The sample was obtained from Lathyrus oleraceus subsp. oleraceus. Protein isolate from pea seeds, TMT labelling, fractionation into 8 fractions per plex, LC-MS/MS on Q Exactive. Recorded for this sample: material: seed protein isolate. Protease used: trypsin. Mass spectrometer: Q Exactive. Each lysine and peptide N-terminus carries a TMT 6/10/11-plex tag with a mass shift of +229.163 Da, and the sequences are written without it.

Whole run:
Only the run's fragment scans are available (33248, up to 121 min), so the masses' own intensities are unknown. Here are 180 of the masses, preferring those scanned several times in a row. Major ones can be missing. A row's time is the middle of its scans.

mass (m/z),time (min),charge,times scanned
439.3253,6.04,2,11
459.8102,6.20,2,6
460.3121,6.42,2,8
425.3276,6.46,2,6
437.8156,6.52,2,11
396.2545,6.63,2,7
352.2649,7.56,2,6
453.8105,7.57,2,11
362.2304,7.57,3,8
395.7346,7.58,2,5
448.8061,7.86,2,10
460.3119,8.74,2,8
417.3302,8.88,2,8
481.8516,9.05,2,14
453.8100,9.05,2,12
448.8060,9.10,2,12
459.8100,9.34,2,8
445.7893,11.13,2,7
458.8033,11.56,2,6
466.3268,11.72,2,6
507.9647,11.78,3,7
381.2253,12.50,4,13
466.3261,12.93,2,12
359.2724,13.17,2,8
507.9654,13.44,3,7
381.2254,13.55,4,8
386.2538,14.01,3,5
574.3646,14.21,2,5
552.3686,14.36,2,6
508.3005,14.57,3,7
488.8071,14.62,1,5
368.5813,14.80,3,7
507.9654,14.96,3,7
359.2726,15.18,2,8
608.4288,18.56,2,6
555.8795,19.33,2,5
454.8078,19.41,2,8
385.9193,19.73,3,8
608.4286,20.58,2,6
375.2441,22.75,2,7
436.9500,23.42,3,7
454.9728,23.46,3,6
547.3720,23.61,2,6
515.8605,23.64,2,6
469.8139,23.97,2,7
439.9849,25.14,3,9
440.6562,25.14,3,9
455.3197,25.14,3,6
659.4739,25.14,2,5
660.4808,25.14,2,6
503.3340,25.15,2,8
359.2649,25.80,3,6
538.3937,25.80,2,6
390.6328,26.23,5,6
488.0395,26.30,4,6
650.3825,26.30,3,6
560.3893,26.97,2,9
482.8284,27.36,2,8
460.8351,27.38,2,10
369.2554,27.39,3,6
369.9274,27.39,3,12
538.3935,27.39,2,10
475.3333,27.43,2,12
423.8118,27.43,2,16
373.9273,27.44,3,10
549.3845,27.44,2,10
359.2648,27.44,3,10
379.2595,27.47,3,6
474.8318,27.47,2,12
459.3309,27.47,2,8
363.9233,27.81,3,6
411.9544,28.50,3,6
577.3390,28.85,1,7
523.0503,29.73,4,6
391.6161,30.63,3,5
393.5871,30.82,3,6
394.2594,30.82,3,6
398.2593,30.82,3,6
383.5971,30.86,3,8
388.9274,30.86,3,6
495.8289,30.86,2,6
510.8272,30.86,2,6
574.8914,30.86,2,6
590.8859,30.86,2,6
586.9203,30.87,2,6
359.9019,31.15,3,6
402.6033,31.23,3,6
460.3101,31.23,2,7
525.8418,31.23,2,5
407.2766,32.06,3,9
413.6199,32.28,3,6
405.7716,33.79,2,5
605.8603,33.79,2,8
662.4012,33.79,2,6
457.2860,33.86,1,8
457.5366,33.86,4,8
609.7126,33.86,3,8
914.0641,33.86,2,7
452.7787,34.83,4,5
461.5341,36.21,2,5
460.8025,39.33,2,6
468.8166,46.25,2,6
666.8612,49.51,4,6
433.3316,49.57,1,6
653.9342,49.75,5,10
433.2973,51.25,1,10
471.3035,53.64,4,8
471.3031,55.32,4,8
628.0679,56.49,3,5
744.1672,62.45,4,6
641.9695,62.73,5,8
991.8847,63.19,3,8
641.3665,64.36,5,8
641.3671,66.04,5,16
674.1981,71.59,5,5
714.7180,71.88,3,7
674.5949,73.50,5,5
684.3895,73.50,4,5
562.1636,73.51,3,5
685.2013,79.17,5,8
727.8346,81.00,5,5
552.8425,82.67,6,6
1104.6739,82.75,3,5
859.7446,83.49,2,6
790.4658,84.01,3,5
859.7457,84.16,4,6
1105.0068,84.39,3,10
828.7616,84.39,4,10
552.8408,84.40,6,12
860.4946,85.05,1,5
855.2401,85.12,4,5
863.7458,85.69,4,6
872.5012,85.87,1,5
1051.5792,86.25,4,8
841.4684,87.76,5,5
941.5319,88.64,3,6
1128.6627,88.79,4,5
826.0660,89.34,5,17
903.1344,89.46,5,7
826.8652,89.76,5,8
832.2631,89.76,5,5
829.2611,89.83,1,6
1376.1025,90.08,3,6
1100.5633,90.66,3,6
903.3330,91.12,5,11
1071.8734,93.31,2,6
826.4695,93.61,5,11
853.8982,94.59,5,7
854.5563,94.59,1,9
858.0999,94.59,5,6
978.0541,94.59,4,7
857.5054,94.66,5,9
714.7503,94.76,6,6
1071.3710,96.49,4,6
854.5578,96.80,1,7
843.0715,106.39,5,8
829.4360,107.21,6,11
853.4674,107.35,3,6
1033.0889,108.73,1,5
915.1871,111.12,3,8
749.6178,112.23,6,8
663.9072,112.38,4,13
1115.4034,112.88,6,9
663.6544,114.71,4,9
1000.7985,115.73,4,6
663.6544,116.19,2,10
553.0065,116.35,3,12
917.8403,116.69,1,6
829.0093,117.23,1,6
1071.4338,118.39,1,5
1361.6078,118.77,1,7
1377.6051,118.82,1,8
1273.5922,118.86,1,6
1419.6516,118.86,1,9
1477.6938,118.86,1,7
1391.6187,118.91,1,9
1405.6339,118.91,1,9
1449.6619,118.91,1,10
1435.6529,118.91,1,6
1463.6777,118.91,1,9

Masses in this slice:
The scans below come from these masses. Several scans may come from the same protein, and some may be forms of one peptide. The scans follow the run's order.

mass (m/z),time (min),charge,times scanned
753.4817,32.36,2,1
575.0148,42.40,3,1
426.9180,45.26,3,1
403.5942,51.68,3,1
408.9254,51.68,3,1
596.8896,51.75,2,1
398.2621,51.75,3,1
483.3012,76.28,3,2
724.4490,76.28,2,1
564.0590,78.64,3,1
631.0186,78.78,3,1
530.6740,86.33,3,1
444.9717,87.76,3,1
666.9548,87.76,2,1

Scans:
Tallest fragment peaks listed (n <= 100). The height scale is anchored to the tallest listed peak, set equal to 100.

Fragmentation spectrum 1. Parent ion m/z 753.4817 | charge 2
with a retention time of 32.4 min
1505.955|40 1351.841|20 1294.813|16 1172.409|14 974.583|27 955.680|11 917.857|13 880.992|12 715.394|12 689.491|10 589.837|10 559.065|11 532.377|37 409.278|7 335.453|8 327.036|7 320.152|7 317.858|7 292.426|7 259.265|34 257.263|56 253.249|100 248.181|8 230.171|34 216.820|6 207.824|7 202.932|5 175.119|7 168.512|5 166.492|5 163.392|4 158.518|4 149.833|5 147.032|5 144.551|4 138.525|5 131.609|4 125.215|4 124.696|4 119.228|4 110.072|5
What each peak is: nothing assigned
Suggested sequence: unidentified

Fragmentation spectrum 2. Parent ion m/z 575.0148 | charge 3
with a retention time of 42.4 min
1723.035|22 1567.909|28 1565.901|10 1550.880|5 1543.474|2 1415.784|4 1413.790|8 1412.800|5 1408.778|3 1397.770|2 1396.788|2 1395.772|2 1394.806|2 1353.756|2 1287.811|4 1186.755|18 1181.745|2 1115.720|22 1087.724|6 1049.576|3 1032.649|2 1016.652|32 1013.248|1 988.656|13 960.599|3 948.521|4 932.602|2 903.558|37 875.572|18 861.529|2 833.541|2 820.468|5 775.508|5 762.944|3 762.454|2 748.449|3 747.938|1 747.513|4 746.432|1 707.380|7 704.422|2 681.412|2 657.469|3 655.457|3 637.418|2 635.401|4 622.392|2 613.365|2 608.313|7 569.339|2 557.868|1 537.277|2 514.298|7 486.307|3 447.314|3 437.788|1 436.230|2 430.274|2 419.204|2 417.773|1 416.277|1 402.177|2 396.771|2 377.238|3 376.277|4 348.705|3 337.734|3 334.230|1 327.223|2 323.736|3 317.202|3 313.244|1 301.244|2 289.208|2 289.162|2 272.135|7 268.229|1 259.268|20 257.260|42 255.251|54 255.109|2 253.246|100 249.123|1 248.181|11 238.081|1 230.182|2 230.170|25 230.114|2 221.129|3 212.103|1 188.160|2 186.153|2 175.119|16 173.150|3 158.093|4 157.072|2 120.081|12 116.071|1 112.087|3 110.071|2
What each peak is:
112.09	Imm-R-NH3
120.08	Imm-F
158.09	y1-NH3
175.12	y1
230.17	intact tag
272.14	y2-NH3
289.16	y2
289.21	a1
317.20	b1
337.73	b2++
419.20	y3-NH3
436.23	y3
537.28	y4
569.34	precursor-NH3+++
608.31	y5
635.40	b8-H2O++
707.38	y6
747.51	a3
775.51	b3
820.47	y7
948.52	y8
988.66	a5
1016.65	b5
1049.58	y9
1087.72	a6
1115.72	b6
1186.76	b7
1287.81	b8
1723.04	precursor
Suggested sequence: SKTQLVATFNR (prob. 99%)

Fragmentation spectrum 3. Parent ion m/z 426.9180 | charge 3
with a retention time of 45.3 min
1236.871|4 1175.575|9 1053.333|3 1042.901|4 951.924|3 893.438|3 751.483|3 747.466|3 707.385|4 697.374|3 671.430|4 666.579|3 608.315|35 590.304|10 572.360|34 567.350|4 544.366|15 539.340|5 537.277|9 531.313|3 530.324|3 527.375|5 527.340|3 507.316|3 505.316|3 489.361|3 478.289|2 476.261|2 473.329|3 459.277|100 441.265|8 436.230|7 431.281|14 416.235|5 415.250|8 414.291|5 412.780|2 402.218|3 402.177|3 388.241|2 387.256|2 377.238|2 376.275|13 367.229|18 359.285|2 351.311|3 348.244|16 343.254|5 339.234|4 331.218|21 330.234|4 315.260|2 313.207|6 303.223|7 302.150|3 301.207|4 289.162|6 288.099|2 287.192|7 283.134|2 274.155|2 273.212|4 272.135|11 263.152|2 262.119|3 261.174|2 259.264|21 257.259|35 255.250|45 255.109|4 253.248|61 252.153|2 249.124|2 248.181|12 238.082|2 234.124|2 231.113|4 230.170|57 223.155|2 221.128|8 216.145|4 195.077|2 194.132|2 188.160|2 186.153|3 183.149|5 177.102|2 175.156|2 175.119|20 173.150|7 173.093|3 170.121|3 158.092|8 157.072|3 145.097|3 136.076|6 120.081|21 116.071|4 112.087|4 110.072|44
Against scan 2, the neutral mass is about 444.29 Da lighter. The peaks in common include that scan's y1, y2, y3, y4, y5 and y6. Moved by the same mass: that scan's b3 to 331.22 (b1 here), b5 to 572.36 (b3 here), b6 to 671.43 (b4 here).
What each peak is:
112.09	Imm-R-NH3
120.08	Imm-F
158.09	y1-NH3
175.12	y1
230.17	intact tag
272.14	y2-NH3
289.16	y2
303.22	a1
331.22	b1
431.28	a2
436.23	y3
441.27	b2-H2O
459.28	b2
537.28	y4
544.37	a3
572.36	b3
590.30	y5-H2O
608.32	y5
671.43	b4
707.39	y6
Suggested sequence: TQLVATFNR (prob. 99%)

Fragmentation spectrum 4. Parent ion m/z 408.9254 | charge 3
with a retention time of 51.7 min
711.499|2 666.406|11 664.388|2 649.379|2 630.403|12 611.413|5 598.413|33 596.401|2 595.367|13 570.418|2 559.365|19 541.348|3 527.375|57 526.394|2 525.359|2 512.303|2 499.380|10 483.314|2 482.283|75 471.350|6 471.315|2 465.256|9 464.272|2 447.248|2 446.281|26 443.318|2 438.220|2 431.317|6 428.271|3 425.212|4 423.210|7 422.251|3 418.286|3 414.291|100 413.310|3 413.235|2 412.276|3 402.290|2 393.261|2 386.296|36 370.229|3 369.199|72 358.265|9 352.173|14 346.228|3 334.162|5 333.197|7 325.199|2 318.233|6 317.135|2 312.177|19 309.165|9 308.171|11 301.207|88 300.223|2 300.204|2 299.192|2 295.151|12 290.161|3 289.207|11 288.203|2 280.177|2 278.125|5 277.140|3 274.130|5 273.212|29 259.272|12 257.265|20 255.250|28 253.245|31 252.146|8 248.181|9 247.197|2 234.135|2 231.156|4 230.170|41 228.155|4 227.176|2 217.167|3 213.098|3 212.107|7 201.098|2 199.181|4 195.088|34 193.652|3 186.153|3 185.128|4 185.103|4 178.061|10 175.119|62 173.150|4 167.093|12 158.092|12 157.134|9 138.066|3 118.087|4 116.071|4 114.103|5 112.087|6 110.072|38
What each peak is:
110.07	Imm-H
112.09	Imm-R-NH3
158.09	y1-NH3
175.12	y1
185.10	y3++
230.17	intact tag
289.21	a1
295.15	y2-NH3
308.17	internal LGH
312.18	y2
352.17	y3-NH3
369.20	y3
464.27	y4-H2O
465.26	y4-NH3
482.28	y4
595.37	y5
630.40	b4
Suggested sequence: SVITILGHR (prob. 95%)

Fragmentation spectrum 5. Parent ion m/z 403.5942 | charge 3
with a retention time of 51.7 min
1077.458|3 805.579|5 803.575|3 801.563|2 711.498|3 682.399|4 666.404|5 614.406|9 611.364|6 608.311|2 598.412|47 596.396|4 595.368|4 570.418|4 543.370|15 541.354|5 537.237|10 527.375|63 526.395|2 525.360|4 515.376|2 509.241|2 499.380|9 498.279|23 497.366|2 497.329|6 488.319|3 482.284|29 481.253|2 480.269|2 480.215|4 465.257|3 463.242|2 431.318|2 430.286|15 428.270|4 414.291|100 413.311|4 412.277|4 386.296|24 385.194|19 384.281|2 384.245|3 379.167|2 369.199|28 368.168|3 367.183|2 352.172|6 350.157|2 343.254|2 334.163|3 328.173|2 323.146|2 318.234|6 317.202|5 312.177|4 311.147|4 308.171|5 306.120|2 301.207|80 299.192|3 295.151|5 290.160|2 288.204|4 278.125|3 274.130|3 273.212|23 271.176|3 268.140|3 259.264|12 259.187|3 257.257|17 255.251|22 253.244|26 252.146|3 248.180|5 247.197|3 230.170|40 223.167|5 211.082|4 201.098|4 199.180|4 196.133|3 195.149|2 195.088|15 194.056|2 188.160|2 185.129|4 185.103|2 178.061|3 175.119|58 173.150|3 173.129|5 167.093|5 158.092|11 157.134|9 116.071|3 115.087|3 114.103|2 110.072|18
What each peak is:
110.07	Imm-H
157.13	internal IA-CO
158.09	y1-NH3
175.12	y1
185.13	internal IA
211.08	internal GH(ox)
230.17	intact tag
273.21	a1
301.21	b1
311.15	y2-NH3
328.17	y2
367.18	y3-H2O
368.17	y3-NH3
385.19	y3
386.30	a2
414.29	b2
480.27	y4-H2O
481.25	y4-NH3
498.28	y4
499.38	a3
527.38	b3
570.42	a4
598.41	b4
611.36	y5
682.40	y6
711.50	b5
Suggested sequence: AIIAILGH(ox)R (prob. 65%) / none of these (prob. 35%)

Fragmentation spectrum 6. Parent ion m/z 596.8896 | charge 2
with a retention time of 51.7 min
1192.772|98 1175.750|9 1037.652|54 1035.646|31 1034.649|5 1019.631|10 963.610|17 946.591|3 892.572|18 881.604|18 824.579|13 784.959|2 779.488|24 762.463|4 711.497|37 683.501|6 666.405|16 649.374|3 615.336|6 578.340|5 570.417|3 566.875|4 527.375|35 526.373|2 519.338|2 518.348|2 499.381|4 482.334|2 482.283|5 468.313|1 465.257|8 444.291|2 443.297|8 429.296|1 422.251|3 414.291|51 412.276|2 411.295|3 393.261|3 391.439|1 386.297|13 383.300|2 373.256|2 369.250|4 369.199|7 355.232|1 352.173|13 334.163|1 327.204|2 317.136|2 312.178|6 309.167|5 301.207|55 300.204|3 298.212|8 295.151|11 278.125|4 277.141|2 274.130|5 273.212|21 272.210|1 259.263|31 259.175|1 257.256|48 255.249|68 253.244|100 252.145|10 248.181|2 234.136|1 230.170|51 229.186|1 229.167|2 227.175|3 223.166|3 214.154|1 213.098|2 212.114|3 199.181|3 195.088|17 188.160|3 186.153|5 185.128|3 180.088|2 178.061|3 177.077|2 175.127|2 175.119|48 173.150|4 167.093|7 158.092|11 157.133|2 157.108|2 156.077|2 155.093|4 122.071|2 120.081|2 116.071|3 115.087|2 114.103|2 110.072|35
What each peak is:
110.07	Imm-H
157.11	y1-H2O
158.09	y1-NH3
175.12	y1
230.17	intact tag
273.21	a1
295.15	y2-NH3
298.21	internal IIA
301.21	b1
312.18	y2
352.17	y3-NH3
355.23	internal AILG
369.20	y3
386.30	a2
411.30	internal IIAI
414.29	b2
465.26	y4-NH3
482.28	y4
499.38	a3
527.38	b3
578.34	y5-NH3
649.37	y6-NH3
666.41	y6
683.50	a5
711.50	b5
762.46	y7-NH3
779.49	y7
824.58	b6
881.60	b7
892.57	y8
1192.77	precursor
Suggested sequence: AIIAILGHR (prob. 99%)

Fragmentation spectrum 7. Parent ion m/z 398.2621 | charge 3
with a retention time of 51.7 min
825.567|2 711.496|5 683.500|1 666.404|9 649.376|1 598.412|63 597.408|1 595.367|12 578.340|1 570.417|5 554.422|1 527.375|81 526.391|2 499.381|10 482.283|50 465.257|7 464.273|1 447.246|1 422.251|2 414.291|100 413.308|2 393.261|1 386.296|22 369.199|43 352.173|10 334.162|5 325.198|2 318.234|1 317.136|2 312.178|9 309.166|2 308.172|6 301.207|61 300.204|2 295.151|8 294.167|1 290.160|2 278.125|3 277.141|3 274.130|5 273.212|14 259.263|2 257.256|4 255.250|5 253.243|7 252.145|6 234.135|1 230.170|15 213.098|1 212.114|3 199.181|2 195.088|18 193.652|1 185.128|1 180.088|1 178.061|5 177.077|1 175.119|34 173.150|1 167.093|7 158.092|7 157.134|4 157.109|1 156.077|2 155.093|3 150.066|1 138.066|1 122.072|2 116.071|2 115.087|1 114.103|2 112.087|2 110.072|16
Same neutral mass as scan 6, in a different charge state and at about the same time. Shared peaks include scan 6's b2, b3, b5, y1, y2, y3, y4 and y6.
What each peak is:
110.07	Imm-H
112.09	Imm-R-NH3
157.11	y1-H2O
157.13	internal IA-CO
158.09	y1-NH3
167.09	internal GH-CO
175.12	y1
185.13	internal IA
195.09	internal GH
230.17	intact tag
273.21	a1
294.17	y2-H2O
295.15	y2-NH3
301.21	b1
308.17	internal LGH
312.18	y2
352.17	y3-NH3
369.20	y3
386.30	a2
414.29	b2
464.27	y4-H2O
465.26	y4-NH3
482.28	y4
499.38	a3
527.38	b3
570.42	a4
578.34	y5-NH3
595.37	y5
598.41	b4
649.38	y6-NH3
666.40	y6
683.50	a5
711.50	b5
Suggested sequence: AIIAILGHR (prob. 99%)

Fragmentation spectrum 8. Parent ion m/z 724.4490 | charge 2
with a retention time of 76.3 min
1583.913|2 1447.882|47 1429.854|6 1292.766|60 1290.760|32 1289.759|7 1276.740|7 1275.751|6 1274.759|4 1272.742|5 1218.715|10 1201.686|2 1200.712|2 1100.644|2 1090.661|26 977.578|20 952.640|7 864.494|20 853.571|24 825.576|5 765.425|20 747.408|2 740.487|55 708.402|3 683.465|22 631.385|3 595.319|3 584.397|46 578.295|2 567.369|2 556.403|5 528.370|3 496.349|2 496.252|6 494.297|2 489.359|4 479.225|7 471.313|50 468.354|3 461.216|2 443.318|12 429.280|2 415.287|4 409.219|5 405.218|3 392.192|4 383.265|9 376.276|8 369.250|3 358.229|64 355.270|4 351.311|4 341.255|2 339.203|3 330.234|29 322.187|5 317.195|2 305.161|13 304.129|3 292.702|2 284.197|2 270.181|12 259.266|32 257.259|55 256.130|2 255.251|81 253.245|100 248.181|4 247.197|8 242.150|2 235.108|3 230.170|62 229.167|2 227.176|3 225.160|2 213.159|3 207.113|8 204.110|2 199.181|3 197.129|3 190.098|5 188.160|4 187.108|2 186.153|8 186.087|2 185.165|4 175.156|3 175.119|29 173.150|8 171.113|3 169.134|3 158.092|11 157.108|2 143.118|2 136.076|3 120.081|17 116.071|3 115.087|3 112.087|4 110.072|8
What each peak is:
112.09	Imm-R-NH3
120.08	Imm-F
143.12	internal GL-CO
157.11	y1-H2O
158.09	y1-NH3
171.11	internal GL
175.12	y1
185.17	internal LV-CO
187.11	internal VS
199.18	internal LL-CO
207.11	internal SF-CO
213.16	internal LV
227.18	internal LL
230.17	intact tag
235.11	internal SF
270.18	internal LVG
305.16	y2-NH3
322.19	y2
330.23	a1
358.23	b1
369.25	internal VGLV
383.27	internal LLVG
392.19	y3-NH3
409.22	y3
443.32	a2
471.31	b2
479.23	y4-NH3
496.25	y4
556.40	a3
567.37	b3-NH3
578.30	y5-NH3
584.40	b3
595.32	y5
683.47	b4
708.40	y6
740.49	b5
747.41	y7-H2O
765.43	y7
825.58	a6
853.57	b6
864.49	y8
952.64	b7
977.58	y9
1090.66	y10
1447.88	precursor
Suggested sequence: QLLVGLVSSFR (prob. 99%)

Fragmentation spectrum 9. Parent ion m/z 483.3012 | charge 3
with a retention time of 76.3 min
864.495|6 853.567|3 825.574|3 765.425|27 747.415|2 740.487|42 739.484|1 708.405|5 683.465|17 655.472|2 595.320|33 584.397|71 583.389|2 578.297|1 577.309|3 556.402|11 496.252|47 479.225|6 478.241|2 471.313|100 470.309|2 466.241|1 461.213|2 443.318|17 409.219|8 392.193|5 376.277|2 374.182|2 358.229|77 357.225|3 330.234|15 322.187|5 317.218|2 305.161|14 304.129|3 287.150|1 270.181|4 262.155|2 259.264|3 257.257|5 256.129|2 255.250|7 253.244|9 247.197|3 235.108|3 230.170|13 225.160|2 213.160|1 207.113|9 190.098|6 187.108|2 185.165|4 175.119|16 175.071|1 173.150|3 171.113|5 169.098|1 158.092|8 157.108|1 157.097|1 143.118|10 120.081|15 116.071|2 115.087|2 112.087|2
Same neutral mass as scan 8, in a different charge state and at about the same time. Recurring here: that scan's y1, y2, y3, y4, y5, y6, y7 and y8.
What each peak is:
112.09	Imm-R-NH3
120.08	Imm-F
143.12	internal GL-CO
157.10	internal VG
157.11	y1-H2O
158.09	y1-NH3
169.10	internal VS-H2O
171.11	internal GL
175.07	internal SS
175.12	y1
185.17	internal LV-CO
187.11	internal VS
207.11	internal SF-CO
213.16	internal LV
230.17	intact tag
235.11	internal SF
270.18	internal LVG
305.16	y2-NH3
322.19	y2
330.23	a1
358.23	b1
392.19	y3-NH3
409.22	y3
443.32	a2
471.31	b2
478.24	y4-H2O
479.23	y4-NH3
496.25	y4
556.40	a3
577.31	y5-H2O
578.30	y5-NH3
584.40	b3
595.32	y5
655.47	a4
683.47	b4
708.41	y6
740.49	b5
747.42	y7-H2O
765.43	y7
825.57	a6
853.57	b6
864.50	y8
Suggested sequence: QLLVGLVSSFR (prob. 99%)

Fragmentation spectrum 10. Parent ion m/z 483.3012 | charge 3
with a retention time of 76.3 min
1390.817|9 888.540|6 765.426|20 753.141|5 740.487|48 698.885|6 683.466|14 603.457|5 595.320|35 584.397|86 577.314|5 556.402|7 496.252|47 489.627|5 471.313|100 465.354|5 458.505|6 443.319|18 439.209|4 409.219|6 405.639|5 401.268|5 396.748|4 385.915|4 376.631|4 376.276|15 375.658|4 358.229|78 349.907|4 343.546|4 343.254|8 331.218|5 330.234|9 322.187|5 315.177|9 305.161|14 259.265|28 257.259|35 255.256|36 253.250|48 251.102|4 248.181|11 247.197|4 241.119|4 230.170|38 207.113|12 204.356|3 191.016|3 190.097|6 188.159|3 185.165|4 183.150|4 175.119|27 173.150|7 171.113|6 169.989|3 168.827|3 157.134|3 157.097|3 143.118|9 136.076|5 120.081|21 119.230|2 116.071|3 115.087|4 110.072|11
The same precursor as scan 9 and at about the same time. The peaks in common include that scan's b4, b5, y1, y2, y3, y4, y5 and y7.
What each peak is:
120.08	Imm-F
143.12	internal GL-CO
157.10	internal VG
171.11	internal GL
175.12	y1
230.17	intact tag
305.16	y2-NH3
322.19	y2
330.23	a1
358.23	b1
409.22	y3
443.32	a2
471.31	b2
496.25	y4
556.40	a3
577.31	y5-H2O
584.40	b3
595.32	y5
683.47	b4
740.49	b5
765.43	y7
Suggested sequence: QLLVGLVSSFR (prob. 99%)

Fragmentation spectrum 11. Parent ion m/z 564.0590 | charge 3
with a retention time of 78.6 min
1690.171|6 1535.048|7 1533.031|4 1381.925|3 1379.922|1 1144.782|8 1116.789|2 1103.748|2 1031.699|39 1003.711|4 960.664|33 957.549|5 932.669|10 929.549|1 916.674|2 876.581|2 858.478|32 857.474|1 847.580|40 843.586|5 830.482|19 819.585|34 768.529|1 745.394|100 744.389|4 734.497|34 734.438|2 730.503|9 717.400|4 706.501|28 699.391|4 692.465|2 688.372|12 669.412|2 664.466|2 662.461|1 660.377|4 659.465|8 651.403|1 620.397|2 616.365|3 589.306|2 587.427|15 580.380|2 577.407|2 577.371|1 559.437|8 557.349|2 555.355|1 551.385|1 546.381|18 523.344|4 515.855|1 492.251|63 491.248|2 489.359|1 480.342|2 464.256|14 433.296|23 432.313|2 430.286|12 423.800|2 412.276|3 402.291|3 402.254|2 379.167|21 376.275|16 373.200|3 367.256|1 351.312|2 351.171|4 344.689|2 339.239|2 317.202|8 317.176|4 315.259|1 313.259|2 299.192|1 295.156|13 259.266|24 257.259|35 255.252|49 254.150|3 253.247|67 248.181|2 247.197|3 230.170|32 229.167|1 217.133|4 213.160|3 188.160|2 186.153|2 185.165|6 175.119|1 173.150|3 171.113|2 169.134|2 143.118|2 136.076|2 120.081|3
What each peak is:
120.08	Imm-F
230.17	intact tag
376.28	y1
433.30	y2
546.38	y3
559.44	a1
587.43	b1
659.47	y4
706.50	a2
730.50	y5
734.50	b2
819.59	a3
843.59	y6
847.58	b3
932.67	a4
960.66	b4
1003.71	a5
1031.70	b5
1103.75	y8
1116.79	a6
1144.78	b6
Suggested sequence: KFILALLGK (prob. 99%)

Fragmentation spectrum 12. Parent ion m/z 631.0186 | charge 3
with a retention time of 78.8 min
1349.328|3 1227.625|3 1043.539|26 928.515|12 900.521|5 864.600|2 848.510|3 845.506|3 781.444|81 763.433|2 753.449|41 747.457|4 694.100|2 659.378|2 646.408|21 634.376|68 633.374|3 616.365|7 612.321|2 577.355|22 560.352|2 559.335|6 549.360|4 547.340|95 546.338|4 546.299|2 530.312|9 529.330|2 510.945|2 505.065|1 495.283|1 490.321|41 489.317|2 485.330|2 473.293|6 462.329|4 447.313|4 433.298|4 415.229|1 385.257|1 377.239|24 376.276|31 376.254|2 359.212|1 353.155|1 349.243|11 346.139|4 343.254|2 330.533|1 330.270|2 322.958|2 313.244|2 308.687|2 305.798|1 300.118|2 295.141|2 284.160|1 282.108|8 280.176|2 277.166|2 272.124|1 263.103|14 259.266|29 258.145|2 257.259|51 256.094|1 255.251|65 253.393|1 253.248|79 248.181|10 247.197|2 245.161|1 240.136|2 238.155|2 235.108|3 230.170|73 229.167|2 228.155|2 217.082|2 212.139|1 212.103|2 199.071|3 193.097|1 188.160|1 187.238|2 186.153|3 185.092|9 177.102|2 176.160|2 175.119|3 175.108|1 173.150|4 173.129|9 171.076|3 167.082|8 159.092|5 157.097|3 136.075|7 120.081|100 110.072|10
What each peak is:
120.08	Imm-F
157.10	internal VG
199.07	internal DT-H2O
217.08	internal DT
230.17	intact tag
235.11	internal FD-CO
240.14	internal LSG-H2O
258.15	internal LSG
263.10	internal FD
295.14	internal FF
349.24	a1
376.28	y1
377.24	b1
462.33	a2
473.29	y2-NH3
490.32	b2
529.33	y3-H2O
530.31	y3-NH3
547.34	y3
549.36	a3
577.36	b3
616.37	b4-H2O
634.38	b4
646.41	y4
747.46	y5
753.45	a5
763.43	b5-H2O
781.44	b5
848.51	y6
900.52	a6
928.52	b6
1043.54	b7
1227.63	b9-H2O
Suggested sequence: FLSGFFDTTVGNK (prob. 99%)

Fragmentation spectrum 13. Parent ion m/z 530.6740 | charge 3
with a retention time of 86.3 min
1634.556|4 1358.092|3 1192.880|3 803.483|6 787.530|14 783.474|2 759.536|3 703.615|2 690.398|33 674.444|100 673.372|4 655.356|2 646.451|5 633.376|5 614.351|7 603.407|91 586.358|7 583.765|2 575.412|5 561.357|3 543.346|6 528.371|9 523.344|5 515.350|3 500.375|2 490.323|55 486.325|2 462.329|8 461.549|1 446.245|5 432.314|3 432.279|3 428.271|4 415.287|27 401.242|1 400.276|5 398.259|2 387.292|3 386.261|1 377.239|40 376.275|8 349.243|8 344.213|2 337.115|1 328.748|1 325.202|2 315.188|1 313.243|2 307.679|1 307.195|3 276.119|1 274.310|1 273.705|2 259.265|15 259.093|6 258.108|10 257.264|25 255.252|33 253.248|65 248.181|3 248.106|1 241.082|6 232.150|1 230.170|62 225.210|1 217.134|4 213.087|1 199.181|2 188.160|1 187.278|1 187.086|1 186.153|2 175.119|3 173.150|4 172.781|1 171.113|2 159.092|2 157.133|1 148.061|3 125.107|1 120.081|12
What each peak is:
120.08	Imm-F
148.06	y1
171.11	internal LG
230.17	intact tag
258.11	y2-H2O
259.09	y2-NH3
276.12	y2
349.24	a1
377.24	b1
387.29	internal GK-CO
415.29	internal GK
462.33	a2
486.33	internal KQ
490.32	b2
528.37	internal LGK
543.35	internal GKQ
575.41	a3
603.41	b3
633.38	y3
646.45	a4
673.37	y4-NH3
674.44	b4
690.40	y4
759.54	a5
787.53	b5
803.48	y5
Suggested sequence: FILALLGKQE (prob. 99%)

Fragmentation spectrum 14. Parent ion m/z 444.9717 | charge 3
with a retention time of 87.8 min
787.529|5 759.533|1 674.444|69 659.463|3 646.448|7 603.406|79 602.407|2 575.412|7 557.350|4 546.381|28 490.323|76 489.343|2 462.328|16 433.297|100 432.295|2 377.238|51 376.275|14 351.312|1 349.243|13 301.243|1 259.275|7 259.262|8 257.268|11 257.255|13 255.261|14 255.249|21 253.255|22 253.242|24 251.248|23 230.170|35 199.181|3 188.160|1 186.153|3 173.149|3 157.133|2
Compared with scan 13, the neutral mass is about 257.11 Da lighter. Recurring here: scan 13's b1, b2, b3, b4 and b5. Shifted by that mass: scan 13's y3 to 376.28 (y1 here), y4 to 433.30 (y2 here), y5 to 546.38 (y3 here).
What each peak is:
230.17	intact tag
349.24	a1
376.28	y1
377.24	b1
433.30	y2
462.33	a2
490.32	b2
546.38	y3
575.41	a3
603.41	b3
646.45	a4
659.46	y4
674.44	b4
759.53	a5
787.53	b5
Suggested sequence: FILALLGK (prob. 99%)

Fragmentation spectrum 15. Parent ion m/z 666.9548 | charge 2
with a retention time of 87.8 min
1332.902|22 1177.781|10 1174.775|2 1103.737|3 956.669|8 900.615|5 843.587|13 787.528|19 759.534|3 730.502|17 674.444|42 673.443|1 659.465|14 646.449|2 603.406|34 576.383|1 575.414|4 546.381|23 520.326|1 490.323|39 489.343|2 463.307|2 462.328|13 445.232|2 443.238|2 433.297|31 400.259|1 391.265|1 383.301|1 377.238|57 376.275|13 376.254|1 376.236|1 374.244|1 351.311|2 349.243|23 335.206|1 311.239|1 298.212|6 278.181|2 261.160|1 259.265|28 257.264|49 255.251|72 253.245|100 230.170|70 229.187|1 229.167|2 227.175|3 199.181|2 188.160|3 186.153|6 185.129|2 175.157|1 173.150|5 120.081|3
The same neutral mass as scan 14, in a different charge state and at about the same time. Shared peaks include scan 14's b2, b3, b4, b5, y1, y2, y3 and y4.
What each peak is:
120.08	Imm-F
185.13	internal LA
199.18	internal IL-CO
227.18	internal IL
230.17	intact tag
298.21	internal ILA
349.24	a1
376.28	y1
377.24	b1
433.30	y2
462.33	a2
490.32	b2
546.38	y3
575.41	a3
603.41	b3
646.45	a4
659.47	y4
674.44	b4
730.50	y5
759.53	a5
787.53	b5
843.59	y6
900.62	b6
956.67	y7
1332.90	precursor
Suggested sequence: FILALLGK (prob. 99%)

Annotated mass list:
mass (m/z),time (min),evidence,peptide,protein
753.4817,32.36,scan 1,no label,-
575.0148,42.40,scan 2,SKTQLVATFNR,Annexin (A0A9D4WX61)
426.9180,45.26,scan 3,TQLVATFNR,Annexin (A0A9D4WX61)
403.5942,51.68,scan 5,AIIAILGH(ox)R (uncertain),"Annexin (A0A9D4WX61), if the peptide is right"
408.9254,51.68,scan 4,SVITILGHR,a variant or close relative of Annexin (A0A9D4WX61)
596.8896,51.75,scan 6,AIIAILGHR,Annexin (A0A9D4WX61)
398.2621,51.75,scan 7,AIIAILGHR,Annexin (A0A9D4WX61)
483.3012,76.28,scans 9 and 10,QLLVGLVSSFR,Annexin (A0A9D4WX61)
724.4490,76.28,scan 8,QLLVGLVSSFR,Annexin (A0A9D4WX61)
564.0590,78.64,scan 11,KFILALLGK,Annexin (A0A9D4WX61)
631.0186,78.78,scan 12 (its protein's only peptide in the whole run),FLSGFFDTTVGNK,Class II aldolase/adducin N-terminal domain-containing protein (A0A9D4X1G3) (rests on one peptide)
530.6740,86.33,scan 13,FILALLGKQE,Annexin (A0A9D4WX61)
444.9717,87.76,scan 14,FILALLGK,Annexin (A0A9D4WX61)
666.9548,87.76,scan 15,FILALLGK,Annexin (A0A9D4WX61)

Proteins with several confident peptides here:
- Scans 2, 3, 4, 6, 7, 8, 9, 10, 11, 13, 14 and 15: 8 peptides of Annexin (KIW84_056064, A0A9D4WX61) or of its close relatives. Scan 5 may belong here too.